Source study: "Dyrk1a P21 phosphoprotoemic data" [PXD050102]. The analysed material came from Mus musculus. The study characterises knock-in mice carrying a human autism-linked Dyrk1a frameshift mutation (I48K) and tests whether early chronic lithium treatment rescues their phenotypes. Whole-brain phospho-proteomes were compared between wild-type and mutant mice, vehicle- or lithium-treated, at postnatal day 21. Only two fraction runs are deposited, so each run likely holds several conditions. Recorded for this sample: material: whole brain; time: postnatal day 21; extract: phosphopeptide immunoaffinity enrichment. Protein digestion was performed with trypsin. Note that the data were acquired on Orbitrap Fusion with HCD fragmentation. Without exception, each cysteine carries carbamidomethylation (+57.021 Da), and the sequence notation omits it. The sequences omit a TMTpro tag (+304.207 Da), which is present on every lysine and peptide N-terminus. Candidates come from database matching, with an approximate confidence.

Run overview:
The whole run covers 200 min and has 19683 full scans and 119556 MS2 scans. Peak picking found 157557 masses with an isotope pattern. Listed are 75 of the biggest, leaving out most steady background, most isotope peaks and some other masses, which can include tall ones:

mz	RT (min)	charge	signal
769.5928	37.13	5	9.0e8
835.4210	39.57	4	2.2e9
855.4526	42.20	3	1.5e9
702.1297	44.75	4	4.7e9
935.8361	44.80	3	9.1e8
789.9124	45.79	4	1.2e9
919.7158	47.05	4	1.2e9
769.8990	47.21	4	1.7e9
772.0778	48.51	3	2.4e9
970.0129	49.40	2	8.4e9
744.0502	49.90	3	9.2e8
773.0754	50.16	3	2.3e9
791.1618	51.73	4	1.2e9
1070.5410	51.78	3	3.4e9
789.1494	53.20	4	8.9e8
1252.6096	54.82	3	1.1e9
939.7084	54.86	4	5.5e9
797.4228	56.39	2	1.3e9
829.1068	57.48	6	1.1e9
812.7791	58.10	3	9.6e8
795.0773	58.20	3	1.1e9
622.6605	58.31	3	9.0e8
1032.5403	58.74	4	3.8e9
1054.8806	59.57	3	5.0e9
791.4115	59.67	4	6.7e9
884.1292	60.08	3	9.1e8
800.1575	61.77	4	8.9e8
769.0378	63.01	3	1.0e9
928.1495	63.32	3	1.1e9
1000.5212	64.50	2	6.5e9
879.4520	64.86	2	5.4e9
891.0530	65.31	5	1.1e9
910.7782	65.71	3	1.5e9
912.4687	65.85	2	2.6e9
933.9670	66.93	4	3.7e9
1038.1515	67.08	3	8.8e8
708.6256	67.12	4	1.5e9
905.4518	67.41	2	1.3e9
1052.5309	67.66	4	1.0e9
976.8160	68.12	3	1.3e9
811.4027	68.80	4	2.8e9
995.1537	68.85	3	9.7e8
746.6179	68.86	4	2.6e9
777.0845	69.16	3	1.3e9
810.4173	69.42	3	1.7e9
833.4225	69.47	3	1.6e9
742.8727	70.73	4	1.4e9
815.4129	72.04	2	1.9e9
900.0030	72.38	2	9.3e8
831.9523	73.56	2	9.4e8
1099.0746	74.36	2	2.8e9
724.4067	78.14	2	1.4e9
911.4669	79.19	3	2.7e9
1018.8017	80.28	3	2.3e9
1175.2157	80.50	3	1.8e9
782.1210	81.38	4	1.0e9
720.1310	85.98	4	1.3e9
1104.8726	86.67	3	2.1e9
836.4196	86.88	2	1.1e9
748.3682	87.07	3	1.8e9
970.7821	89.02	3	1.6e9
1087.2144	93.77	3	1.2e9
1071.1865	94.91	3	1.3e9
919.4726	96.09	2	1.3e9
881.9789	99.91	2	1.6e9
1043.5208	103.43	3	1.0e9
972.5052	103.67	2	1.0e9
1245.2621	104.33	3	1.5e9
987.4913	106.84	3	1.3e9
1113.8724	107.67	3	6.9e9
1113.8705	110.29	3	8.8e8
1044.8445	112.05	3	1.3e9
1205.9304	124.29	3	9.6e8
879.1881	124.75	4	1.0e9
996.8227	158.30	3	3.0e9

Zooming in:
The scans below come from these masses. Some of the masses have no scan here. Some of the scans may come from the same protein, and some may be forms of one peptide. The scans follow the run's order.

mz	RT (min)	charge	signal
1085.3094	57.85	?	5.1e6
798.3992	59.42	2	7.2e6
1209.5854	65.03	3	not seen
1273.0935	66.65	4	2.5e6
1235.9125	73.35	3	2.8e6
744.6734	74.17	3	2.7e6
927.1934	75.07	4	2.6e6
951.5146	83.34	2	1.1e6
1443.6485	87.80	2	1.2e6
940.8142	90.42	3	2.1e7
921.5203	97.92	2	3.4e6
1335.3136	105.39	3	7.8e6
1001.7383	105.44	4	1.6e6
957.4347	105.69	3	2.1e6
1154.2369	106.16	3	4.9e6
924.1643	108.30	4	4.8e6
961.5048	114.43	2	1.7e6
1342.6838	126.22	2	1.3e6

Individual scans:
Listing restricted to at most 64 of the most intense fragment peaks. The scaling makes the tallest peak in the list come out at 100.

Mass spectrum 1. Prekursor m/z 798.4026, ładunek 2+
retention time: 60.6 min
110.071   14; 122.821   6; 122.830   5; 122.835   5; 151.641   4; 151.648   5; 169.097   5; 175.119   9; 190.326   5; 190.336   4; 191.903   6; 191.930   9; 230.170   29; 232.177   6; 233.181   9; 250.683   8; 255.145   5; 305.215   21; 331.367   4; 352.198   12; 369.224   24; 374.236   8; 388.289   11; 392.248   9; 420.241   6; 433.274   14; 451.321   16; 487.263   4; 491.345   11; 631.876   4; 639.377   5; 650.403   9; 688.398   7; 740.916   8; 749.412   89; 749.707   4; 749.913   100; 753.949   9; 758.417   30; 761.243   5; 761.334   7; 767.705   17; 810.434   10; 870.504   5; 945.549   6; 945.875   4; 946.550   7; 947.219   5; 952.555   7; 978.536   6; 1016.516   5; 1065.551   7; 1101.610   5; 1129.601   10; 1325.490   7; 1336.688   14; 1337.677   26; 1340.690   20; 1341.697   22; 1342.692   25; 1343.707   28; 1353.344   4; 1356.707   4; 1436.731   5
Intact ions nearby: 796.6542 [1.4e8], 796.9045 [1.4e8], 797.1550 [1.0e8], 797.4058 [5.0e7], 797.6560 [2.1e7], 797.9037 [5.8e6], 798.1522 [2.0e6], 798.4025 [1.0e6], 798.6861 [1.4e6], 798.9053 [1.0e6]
Peak identities: y1 = 175.119; y3 = 369.224; y6 = 650.403; y7 = 810.434; b1 = 433.274; y2-NH3 = 255.145; y3-NH3 = 352.198; y10-H3PO4 = 1065.551; b4-H3PO4 = 688.398; b7-H3PO4 = 1016.516; b8-H3PO4 = 1129.601; precursor-H3PO4^2+ = 749.412; cleaved tag = 305.215; precursor-H3PO4^2+ isotope = 749.913
Shortlist: {"QSVS(+79.97)CPALPPR": "85%", "QS(+79.97)VSCPALPPR": "15%"}

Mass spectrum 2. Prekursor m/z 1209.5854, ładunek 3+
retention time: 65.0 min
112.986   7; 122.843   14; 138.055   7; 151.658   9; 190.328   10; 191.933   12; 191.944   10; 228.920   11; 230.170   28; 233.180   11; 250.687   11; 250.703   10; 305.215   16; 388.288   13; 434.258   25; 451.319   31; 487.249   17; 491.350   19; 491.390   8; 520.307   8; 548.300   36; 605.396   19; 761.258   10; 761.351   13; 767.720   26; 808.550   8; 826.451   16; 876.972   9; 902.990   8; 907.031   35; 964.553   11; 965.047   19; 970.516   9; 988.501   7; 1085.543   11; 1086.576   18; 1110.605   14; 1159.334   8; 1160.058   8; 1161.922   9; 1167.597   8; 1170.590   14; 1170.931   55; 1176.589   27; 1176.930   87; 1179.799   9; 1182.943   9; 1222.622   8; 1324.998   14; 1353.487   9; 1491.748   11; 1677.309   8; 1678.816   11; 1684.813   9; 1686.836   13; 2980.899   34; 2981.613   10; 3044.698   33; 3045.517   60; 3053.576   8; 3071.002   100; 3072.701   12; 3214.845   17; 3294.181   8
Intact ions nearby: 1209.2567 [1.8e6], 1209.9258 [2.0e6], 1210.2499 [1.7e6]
Peak identities: y1 = 451.319; y7 = 1110.605; y10^2+ = 907.031; y11^2+ = 964.553; y13^2+ = 1086.576; b1 = 434.258; b2 = 548.300; b6 = 970.516; b7 = 1085.543; a2 = 520.307; precursor-H3PO4^3+ = 1176.589; cleaved tag = 305.215; y11^2+ isotope = 965.047; precursor-H3PO4^3+ isotope = 1176.930
Shortlist: {"ENPPVEDS(+79.97)SDEDDKRNPGNLYDK selected as M+1": "55%", "ENPPVEDSS(+79.97)DEDDKRNPGNLYDK selected as M+1": "30%"}

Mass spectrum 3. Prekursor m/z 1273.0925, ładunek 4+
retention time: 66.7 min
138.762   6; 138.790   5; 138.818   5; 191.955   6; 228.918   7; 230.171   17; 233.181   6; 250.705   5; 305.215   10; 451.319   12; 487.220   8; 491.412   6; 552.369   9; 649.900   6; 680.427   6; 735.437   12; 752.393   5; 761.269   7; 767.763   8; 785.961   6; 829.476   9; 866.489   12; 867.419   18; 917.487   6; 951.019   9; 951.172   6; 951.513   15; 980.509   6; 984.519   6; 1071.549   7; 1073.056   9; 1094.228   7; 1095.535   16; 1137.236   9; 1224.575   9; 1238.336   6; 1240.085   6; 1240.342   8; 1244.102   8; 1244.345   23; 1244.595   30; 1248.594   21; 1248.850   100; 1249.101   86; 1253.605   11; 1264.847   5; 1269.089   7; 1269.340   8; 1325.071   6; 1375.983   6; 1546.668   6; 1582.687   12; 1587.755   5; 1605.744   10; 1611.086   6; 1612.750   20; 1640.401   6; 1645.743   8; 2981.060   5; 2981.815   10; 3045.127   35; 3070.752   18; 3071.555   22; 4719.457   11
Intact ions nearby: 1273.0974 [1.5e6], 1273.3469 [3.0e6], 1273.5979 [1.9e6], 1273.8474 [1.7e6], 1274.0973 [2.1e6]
Peak identities: y1 = 451.319; y2 = 552.369; y3 = 680.427; y5 = 866.489; y6^2+ = 649.900; y8^2+ = 735.437; y9^2+ = 785.961; y10^2+ = 829.476; y12^2+ = 951.019; y14^2+ = 1073.056; y19^3+ = 984.519; b5 = 752.393; b6 = 867.419; b7 = 980.509; b8 = 1095.535; b9 = 1224.575; b12 = 1582.687; precursor-H3PO4^4+ = 1248.594; cleaved tag = 305.215; y12^2+ isotope = 951.513; precursor-H3PO4^4+ isotope = 1248.850; precursor-H3PO4^4+ 2nd isotope = 1249.101
Shortlist: {"GGTMTDLDEQDDES(+79.97)METTGKDEDENSTGNKGEQTK": "50%", "GGTMTDLDEQDDESMET(+79.97)TGKDEDENSTGNKGEQTK": "25%", "GGTMTDLDEQDDESMETT(+79.97)GKDEDENSTGNKGEQTK": "25%"}

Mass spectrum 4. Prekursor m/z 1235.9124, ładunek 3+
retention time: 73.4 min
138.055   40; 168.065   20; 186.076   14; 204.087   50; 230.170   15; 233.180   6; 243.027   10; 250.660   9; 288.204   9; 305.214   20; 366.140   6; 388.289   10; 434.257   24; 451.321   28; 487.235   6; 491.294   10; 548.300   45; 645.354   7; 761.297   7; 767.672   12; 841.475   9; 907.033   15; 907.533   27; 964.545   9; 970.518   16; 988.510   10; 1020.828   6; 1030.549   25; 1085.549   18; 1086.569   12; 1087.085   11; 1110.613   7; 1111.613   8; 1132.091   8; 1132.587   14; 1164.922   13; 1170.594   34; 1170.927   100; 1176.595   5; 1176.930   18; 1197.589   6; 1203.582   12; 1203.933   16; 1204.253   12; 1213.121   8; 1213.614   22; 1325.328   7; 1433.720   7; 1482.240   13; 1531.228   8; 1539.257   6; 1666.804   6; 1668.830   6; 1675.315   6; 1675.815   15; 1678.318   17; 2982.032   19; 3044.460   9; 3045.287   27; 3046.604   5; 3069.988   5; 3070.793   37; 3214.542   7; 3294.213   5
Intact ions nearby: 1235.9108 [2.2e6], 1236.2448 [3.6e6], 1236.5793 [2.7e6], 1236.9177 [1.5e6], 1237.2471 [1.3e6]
Peak identities: y1 = 451.321; y7 = 1110.613; y10^2+ = 907.033; y11^2+ = 964.545; b1 = 434.257; b2 = 548.300; b3 = 645.354; b5 = 841.475; b6 = 970.518; b7 = 1085.549; cleaved tag = 305.214; y10^2+ isotope = 907.533; y7 isotope = 1111.613
Shortlist: {"ENPPVEDS(+79.97)S(+79.97)DEDDKRNPGNLYDK": "99%"}

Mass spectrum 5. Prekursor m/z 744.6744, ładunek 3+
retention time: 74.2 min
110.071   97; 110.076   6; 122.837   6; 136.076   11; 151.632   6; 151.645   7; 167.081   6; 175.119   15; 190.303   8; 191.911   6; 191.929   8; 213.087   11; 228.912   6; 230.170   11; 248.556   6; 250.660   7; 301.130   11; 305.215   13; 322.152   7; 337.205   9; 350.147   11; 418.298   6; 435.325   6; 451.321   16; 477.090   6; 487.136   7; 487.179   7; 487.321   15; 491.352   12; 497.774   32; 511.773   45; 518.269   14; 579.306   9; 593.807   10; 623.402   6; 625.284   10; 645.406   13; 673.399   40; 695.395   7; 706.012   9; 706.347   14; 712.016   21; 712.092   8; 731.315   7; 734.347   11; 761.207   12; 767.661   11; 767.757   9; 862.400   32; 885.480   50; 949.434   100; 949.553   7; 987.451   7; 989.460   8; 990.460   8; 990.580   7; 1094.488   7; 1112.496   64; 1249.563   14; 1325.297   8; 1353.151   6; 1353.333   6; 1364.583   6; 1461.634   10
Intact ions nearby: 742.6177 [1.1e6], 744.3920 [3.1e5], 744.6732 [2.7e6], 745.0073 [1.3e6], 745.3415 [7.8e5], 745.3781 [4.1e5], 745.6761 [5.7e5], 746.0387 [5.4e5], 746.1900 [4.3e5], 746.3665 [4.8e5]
Peak identities: y1 = 175.119; y4 = 518.269; y6 = 734.347; y8 = 862.400; y9 = 949.434; y10 = 1112.496; y11 = 1249.563; y11^2+ = 625.284; y12 = 1364.583; y13 = 1461.634; y13^2+ = 731.315; b1 = 418.298; y10-H2O = 1094.488; b2-H3PO4 = 487.321; b3-H3PO4 = 673.399; b5-H3PO4 = 885.480; b6-H3PO4^2+ = 511.773; precursor-H3PO4^3+ = 712.016; int(PN(+0.98)) = 213.087; int(HY) = 301.130; int(PN(+0.98)H) = 350.147; H immonium = 110.071; Y immonium = 136.076; cleaved tag = 305.215
Shortlist: {"LS(+79.97)WPN(+0.98)HYSGASENQTR": "90%"}

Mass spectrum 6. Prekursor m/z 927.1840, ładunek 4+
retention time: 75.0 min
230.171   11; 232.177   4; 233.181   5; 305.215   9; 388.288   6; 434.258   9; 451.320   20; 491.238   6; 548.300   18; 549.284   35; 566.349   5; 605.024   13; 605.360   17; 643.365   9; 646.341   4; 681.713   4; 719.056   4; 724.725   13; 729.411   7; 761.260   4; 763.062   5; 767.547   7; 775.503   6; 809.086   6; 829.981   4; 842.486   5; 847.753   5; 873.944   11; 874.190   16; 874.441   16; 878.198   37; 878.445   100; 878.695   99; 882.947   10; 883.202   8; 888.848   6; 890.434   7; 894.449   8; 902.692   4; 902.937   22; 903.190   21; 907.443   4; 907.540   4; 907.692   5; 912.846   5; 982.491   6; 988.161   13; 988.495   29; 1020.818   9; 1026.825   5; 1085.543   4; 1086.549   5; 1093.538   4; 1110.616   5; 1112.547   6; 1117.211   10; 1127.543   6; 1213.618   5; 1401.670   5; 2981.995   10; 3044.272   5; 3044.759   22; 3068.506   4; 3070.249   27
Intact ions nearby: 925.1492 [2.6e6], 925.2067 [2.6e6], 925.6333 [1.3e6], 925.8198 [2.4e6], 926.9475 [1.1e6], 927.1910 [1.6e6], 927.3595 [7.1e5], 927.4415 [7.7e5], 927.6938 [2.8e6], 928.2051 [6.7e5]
Same neutral mass as scan 4, at another charge, but 2 min later. Recurring here: that scan's b1, b2, b7, y1 and y7.
Peak identities: y1 = 451.320; y2 = 566.349; y3 = 729.411; y4 = 842.486; y7 = 1110.616; y10^3+ = 605.024; y11^3+ = 643.365; y12^3+ = 681.713; y13^3+ = 724.725; y14^3+ = 763.062; b1 = 434.258; b2 = 548.300; b7 = 1085.543; precursor-H3PO4^4+ = 902.692; cleaved tag = 305.215; y10^3+ isotope = 605.360; b7 isotope = 1086.549
Shortlist: {"ENPPVEDS(+79.97)S(+79.97)DEDDKRNPGNLYDK": "98%"}

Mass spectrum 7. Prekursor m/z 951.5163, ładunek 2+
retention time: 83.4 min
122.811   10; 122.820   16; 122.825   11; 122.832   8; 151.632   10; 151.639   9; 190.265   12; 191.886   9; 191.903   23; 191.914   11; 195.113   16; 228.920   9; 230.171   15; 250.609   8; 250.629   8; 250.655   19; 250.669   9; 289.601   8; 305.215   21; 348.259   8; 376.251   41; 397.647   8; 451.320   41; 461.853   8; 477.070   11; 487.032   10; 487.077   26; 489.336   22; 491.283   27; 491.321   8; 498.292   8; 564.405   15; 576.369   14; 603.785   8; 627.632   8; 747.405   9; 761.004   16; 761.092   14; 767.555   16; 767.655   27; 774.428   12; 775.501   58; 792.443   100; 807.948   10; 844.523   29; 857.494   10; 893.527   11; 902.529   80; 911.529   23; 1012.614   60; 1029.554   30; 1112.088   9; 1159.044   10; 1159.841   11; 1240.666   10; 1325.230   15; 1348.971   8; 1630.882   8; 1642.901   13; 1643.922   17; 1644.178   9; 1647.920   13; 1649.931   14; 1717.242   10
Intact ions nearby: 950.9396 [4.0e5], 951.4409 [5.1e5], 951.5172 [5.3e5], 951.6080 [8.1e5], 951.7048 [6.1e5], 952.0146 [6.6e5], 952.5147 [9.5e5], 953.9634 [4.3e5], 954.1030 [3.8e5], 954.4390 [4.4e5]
Peak identities: y1 = 451.320; y2 = 564.405; y4 = 775.501; b1 = 376.251; b2 = 489.336; b3 = 576.369; b5 = 792.443; y5-H3PO4 = 844.523; y7-H3PO4 = 1012.614; b5-H2O = 774.428; b8-H3PO4 = 1029.554; a1 = 348.259; precursor-H3PO4^2+ = 902.529; cleaved tag = 305.215
Shortlist: {"ALSTDPAS(+79.97)PNLK": "99%"}

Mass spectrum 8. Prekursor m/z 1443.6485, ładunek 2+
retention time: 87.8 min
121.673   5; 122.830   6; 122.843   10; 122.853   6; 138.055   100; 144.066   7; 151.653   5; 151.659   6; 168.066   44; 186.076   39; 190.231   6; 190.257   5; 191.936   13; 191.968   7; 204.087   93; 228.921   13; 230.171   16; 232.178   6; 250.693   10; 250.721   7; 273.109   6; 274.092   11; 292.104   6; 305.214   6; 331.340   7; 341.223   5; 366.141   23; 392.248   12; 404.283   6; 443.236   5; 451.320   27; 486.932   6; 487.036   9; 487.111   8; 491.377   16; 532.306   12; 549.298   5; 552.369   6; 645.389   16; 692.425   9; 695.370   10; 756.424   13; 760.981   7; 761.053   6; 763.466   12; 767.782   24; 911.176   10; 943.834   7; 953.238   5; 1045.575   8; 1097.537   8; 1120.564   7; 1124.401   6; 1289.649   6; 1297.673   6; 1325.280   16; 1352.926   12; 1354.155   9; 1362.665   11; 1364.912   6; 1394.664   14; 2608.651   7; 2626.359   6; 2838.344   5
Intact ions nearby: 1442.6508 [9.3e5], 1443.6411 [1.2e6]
Peak identities: y1 = 451.320; y2 = 552.369; y4 = 756.424; y7 = 1045.575; b1 = 392.248; y4-CH4SO = 692.425; y5-CH4SO = 763.466; y10-CH4SO = 1297.673; b3-H3PO4 = 532.306; b4-H3PO4 = 695.370; b7-H3PO4 = 1097.537; precursor-H3PO4^2+ = 1394.664; cleaved tag = 305.214
Shortlist: {"SAS(+79.97)YCLENSEDNSFAAGM(+15.99)TK": "85%", "S(+79.97)ASYCLENSEDNSFAAGM(+15.99)TK": "5%"}

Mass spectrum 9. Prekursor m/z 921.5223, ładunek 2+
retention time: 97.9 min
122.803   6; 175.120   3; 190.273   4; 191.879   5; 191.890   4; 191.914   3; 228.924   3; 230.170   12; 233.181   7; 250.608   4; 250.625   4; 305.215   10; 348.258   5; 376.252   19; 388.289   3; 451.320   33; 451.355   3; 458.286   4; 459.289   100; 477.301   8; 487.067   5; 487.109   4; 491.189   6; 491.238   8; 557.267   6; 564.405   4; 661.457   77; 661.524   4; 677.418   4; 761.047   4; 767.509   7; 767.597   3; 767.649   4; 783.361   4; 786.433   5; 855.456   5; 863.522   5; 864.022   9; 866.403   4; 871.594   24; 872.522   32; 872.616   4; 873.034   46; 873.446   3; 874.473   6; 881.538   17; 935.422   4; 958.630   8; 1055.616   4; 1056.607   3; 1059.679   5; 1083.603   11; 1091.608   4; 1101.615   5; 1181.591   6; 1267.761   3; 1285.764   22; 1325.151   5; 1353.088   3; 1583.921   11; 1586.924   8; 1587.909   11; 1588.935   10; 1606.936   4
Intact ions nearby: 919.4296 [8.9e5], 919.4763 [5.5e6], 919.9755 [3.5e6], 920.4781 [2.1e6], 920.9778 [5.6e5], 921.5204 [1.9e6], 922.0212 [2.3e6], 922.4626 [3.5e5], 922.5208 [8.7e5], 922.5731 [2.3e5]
Peak identities: y1 = 451.320; y2 = 564.405; y3 = 661.457; y5 = 871.594; y6 = 958.630; y7 = 1059.679; y9 = 1285.764; b1 = 376.252; b2 = 557.267; b4 = 783.361; y9-H2O = 1267.761; b2-H3PO4 = 459.289; b5-H3PO4 = 786.433; b5-H2O = 866.403; b8-H3PO4 = 1083.603; a1 = 348.258; precursor-H3PO4^2+ = 872.522; cleaved tag = 305.215
Shortlist: {"AT(+79.97)PETSPLPLK": "99%"}

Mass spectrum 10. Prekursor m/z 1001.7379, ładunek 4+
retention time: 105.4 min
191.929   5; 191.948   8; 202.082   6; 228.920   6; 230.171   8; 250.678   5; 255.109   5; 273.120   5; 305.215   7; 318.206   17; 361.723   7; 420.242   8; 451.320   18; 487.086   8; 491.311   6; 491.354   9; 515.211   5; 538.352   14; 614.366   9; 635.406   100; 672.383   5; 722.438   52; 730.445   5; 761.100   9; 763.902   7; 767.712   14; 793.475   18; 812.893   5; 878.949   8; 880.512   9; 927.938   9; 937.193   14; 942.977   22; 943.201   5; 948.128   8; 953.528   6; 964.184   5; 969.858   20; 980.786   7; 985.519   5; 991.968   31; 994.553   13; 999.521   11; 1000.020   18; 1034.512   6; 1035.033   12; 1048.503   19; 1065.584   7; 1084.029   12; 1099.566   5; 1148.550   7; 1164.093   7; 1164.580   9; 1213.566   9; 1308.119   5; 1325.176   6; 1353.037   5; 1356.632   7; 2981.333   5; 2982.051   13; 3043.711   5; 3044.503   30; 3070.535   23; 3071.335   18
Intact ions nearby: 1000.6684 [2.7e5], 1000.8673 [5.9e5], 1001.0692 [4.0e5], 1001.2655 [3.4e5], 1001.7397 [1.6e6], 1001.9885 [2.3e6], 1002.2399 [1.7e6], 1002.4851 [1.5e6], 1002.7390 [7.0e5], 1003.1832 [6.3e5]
Peak identities: y1 = 451.320; y2 = 538.352; y3 = 635.406; y3^2+ = 318.206; y4 = 722.438; y4^2+ = 361.723; y5 = 793.475; y6 = 880.512; y7 = 994.553; y8 = 1065.584; b1 = 420.242; b5^2+ = 614.366; b8^2+ = 812.893; b10^2+ = 927.938; b11^2+ = 991.968; b12^2+ = 1048.503; b13^2+ = 1084.029; b14^2+ = 1148.550; b8-H3PO4^2+ = 763.902; b10-H3PO4^2+ = 878.949; b11-H3PO4^2+ = 942.977; b12-H3PO4^2+ = 999.521; b13-H3PO4^2+ = 1035.033; b14-H3PO4^2+ = 1099.566; b15-H3PO4^2+ = 1164.093; int(NS) = 202.082; int(ANS-H2O) = 255.109; int(ANS) = 273.120; cleaved tag = 305.215; b12-H3PO4^2+ isotope = 1000.020
Shortlist: {"DIKFDDS(+79.97)DTEQIAEEGDDNLANSASPSK": "98%"}

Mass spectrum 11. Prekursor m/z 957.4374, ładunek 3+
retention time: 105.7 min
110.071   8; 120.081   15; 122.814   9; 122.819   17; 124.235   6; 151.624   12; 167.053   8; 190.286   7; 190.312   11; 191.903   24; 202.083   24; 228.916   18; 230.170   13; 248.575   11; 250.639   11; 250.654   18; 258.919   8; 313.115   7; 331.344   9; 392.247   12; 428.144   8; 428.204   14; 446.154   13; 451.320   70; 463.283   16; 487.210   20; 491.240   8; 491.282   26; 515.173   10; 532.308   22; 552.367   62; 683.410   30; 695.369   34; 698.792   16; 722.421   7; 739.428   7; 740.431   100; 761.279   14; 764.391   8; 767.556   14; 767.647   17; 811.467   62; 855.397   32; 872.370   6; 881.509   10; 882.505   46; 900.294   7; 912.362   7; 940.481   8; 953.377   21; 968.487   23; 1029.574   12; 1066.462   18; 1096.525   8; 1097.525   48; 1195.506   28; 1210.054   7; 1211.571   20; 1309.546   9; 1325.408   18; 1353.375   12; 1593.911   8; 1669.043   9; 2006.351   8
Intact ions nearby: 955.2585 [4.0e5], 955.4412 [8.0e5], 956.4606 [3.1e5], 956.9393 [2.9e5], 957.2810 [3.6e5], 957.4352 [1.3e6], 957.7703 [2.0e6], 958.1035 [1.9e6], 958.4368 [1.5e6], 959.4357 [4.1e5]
Against scan 8, the neutral mass is about 15.99 Da lighter. Shared peaks include that scan's b1, y1 and y2. Shifted by that mass: scan 8's y4 to 740.431, y7 to 1029.574.
Peak identities: y1 = 451.320; y2 = 552.367; y3 = 683.410; y4 = 740.431; y5 = 811.467; y6 = 882.505; y7 = 1029.574; b1 = 392.247; b2 = 463.283; b5 = 953.377; b6 = 1066.462; b7 = 1195.506; b8 = 1309.546; y4-H2O = 722.421; b3-H3PO4 = 532.308; b4-H3PO4 = 695.369; b5-H3PO4 = 855.397; b6-H3PO4 = 968.487; b7-H3PO4 = 1097.525; b8-H3PO4 = 1211.571; int(NS) = 202.083; int(NSED) = 446.154; F immonium = 120.081
Shortlist: {"SAS(+79.97)YCLENSEDNSFAAGMTK": "99%"}

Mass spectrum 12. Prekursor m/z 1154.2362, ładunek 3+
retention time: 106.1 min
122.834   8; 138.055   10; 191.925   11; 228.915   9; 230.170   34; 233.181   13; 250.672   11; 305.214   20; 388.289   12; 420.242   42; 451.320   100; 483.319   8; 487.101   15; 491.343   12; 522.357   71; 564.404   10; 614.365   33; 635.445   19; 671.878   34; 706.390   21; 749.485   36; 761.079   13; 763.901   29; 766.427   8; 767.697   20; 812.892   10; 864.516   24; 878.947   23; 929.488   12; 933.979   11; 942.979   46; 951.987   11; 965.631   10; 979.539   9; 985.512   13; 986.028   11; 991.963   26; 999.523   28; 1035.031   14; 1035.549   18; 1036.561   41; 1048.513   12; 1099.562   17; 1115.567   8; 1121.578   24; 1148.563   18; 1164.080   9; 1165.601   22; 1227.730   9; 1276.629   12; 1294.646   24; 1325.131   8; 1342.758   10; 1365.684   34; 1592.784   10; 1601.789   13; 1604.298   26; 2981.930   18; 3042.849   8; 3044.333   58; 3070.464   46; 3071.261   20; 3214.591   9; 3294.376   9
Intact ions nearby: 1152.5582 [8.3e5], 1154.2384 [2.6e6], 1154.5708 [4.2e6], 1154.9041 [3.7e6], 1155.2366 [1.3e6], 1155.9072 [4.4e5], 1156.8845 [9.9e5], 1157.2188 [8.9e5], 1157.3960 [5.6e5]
Peak identities: y1 = 451.320; y2 = 522.357; y3 = 635.445; y4 = 749.485; y5 = 864.516; y6 = 979.539; y7 = 1036.561; y8 = 1165.601; y9 = 1294.646; y10 = 1365.684; b1 = 420.242; b3 = 965.631; b3^2+ = 483.319; b5 = 1227.730; b5^2+ = 614.365; b6 = 1342.758; b6^2+ = 671.878; b8^2+ = 812.892; b11^2+ = 991.963; b12^2+ = 1048.513; b14^2+ = 1148.563; y9-H2O = 1276.629; b7-H3PO4^2+ = 706.390; b8-H3PO4^2+ = 763.901; b10-H3PO4^2+ = 878.947; b11-H3PO4^2+ = 942.979; b12-H3PO4^2+ = 999.523; b13-H3PO4^2+ = 1035.031; b14-H3PO4^2+ = 1099.562; b15-H3PO4^2+ = 1164.080; precursor-H3PO4^3+ = 1121.578; cleaved tag = 305.214
Shortlist: {"DIKFDDS(+79.97)DTEQIAEEGDDNLAK": "99%"}

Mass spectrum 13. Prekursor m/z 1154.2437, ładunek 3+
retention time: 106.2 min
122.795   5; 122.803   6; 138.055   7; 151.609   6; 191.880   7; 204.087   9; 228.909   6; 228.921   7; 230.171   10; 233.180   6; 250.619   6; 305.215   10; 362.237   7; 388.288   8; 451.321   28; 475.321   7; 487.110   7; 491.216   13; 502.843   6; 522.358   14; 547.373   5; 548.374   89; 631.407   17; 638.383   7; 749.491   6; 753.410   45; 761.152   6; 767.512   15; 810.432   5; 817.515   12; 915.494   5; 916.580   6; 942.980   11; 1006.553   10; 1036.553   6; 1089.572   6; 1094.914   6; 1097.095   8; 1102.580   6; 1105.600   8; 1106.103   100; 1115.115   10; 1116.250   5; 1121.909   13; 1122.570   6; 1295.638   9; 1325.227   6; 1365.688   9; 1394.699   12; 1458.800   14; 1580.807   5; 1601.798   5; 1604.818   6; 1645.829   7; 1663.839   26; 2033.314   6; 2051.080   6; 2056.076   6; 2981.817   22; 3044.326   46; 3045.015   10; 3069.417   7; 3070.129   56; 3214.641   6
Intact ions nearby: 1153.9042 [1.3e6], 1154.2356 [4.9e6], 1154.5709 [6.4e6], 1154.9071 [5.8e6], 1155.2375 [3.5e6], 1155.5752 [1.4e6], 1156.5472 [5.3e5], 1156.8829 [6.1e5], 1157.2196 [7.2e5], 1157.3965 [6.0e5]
The same precursor as scan 12 and at about the same time. Recurring here: scan 12's y1, y2, y4 and y10.
Peak identities: y1 = 451.321; y2 = 522.358; y4 = 749.491; y10 = 1365.688; b11-H3PO4^2+ = 942.980; cleaved tag = 305.215
Shortlist: {"DIKFDDS(+79.97)DTEQIAEEGDDNLAK": "65%", "DIKFDDSDT(+79.97)EQIAEEGDDNLAK": "25%"}

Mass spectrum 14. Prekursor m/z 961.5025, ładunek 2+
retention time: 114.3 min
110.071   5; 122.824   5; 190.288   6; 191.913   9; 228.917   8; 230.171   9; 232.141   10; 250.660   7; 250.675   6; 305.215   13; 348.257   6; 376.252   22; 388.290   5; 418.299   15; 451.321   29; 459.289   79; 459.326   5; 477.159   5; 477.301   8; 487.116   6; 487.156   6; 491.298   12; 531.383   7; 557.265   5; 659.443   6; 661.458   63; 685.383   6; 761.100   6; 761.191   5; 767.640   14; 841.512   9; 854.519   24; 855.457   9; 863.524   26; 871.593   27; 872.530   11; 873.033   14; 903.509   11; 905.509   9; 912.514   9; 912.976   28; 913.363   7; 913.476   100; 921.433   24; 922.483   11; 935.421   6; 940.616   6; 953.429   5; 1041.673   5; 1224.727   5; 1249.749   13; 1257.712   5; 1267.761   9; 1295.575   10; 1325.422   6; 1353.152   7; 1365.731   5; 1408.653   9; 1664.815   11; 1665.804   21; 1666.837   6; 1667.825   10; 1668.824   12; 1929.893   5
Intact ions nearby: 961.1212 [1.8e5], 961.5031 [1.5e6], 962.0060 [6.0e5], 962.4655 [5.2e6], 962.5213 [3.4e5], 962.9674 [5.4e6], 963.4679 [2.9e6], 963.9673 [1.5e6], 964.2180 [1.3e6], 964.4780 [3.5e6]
Relative to scan 9, this peptide measures about 79.96 Da heavier. Recurring here: that scan's b1, b2, y1, y3 and y5. Shifted by that mass: that scan's y9 to 1365.731.
Peak identities: y1 = 451.321; y3 = 661.458; y5 = 871.593; y9 = 1365.731; b1 = 376.252; b2 = 557.265; y6-H3PO4 = 940.616; y9-H3PO4 = 1267.761; b2-H3PO4 = 459.289; b4-H3PO4 = 685.383; b6-H3PO4 = 953.429; a1 = 348.257; precursor-H3PO4^2+ = 912.514; cleaved tag = 305.215
Shortlist: {"AT(+79.97)PETS(+79.97)PLPLK": "95%"}

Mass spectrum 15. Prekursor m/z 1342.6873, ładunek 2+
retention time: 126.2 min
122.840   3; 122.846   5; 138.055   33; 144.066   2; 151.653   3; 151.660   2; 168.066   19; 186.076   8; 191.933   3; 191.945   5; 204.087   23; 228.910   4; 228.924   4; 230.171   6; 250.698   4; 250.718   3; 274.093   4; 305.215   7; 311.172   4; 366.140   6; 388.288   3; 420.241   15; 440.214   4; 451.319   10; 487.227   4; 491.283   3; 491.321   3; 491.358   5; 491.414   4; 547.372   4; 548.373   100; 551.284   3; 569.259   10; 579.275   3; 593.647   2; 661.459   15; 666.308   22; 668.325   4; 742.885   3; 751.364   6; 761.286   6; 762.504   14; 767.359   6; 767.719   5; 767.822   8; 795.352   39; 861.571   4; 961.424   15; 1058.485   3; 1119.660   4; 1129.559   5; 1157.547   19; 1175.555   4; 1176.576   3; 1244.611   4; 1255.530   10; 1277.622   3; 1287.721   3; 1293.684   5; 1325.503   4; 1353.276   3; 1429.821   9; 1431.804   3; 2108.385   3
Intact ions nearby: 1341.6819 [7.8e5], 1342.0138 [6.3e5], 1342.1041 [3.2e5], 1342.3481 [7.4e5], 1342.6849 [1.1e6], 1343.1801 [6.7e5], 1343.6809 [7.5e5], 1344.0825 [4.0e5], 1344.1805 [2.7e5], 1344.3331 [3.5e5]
Peak identities: y1 = 451.319; y2 = 548.373; y3 = 661.459; y4 = 762.504; y5 = 861.571; y7 = 1119.660; y10 = 1429.821; b1 = 420.241; b2 = 551.284; b3 = 666.308; b4 = 795.352; b8 = 1255.530; b6-H3PO4 = 961.424; b7-H3PO4 = 1058.485; b8-H3PO4 = 1157.547; a4 = 767.359; precursor-H3PO4^2+ = 1293.684; int(VPN) = 311.172; int(PNVE) = 440.214; int(PNVEE) = 569.259; int(PNVEEV) = 668.325; cleaved tag = 305.215
Shortlist: {"DMDEPS(+79.97)PVPNVEEVTLPK": "90%"}

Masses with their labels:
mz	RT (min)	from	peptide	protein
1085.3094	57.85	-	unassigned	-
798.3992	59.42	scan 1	QSVS(+79.97)CPALPPR (site uncertain)	Garem1
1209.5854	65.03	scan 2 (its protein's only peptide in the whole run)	ENPPVEDS(+79.97)SDEDDKRNPGNLYDK selected as M+1 (site uncertain)	Stt3b (rests on one peptide)
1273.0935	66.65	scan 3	GGTMTDLDEQDDES(+79.97)METTGKDEDENSTGNKGEQTK (site uncertain)	Smarcc2
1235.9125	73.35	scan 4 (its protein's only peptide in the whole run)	ENPPVEDS(+79.97)S(+79.97)DEDDKRNPGNLYDK	Stt3b (rests on one peptide)
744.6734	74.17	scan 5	LS(+79.97)WPN(+0.98)HYSGASENQTR	Garem1
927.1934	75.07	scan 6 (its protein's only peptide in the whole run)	ENPPVEDS(+79.97)S(+79.97)DEDDKRNPGNLYDK	Stt3b (rests on one peptide)
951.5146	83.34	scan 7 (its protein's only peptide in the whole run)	ALSTDPAS(+79.97)PNLK	Tln1 (rests on one peptide)
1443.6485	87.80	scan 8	SAS(+79.97)YCLENSEDNSFAAGM(+15.99)TK (site uncertain)	Garem1
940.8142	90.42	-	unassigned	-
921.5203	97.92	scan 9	AT(+79.97)PETSPLPLK	Garem1
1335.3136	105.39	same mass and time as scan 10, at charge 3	DIKFDDS(+79.97)DTEQIAEEGDDNLANSASPSK	Pikfyve
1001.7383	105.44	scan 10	DIKFDDS(+79.97)DTEQIAEEGDDNLANSASPSK	Pikfyve
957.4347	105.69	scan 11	SAS(+79.97)YCLENSEDNSFAAGMTK	Garem1
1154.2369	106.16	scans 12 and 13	DIKFDDS(+79.97)DTEQIAEEGDDNLAK	a variant or close relative of Pikfyve
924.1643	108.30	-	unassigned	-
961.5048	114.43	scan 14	AT(+79.97)PETS(+79.97)PLPLK	Garem1
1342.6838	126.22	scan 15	DMDEPS(+79.97)PVPNVEEVTLPK	Smarcc2

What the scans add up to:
- Scans 1, 5, 8, 9, 11 and 14: 4 peptides of GRB2-associated and regulator of MAPK protein (Garem1, Q3UFT3). These scans cover residues 623-638, 698-728 and 737-747 of its 876 residues.
- Scans 3 and 15: 2 peptides of SWI/SNF complex subunit SMARCC2 (Smarcc2, Q6PDG5). These scans cover residues 342-359 and 374-408 of its 1213 residues.
- Scans 10, 12 and 13: 2 peptides of 1-phosphatidylinositol 3-phosphate 5-kinase (Pikfyve, Q9Z1T6) or of its close relatives.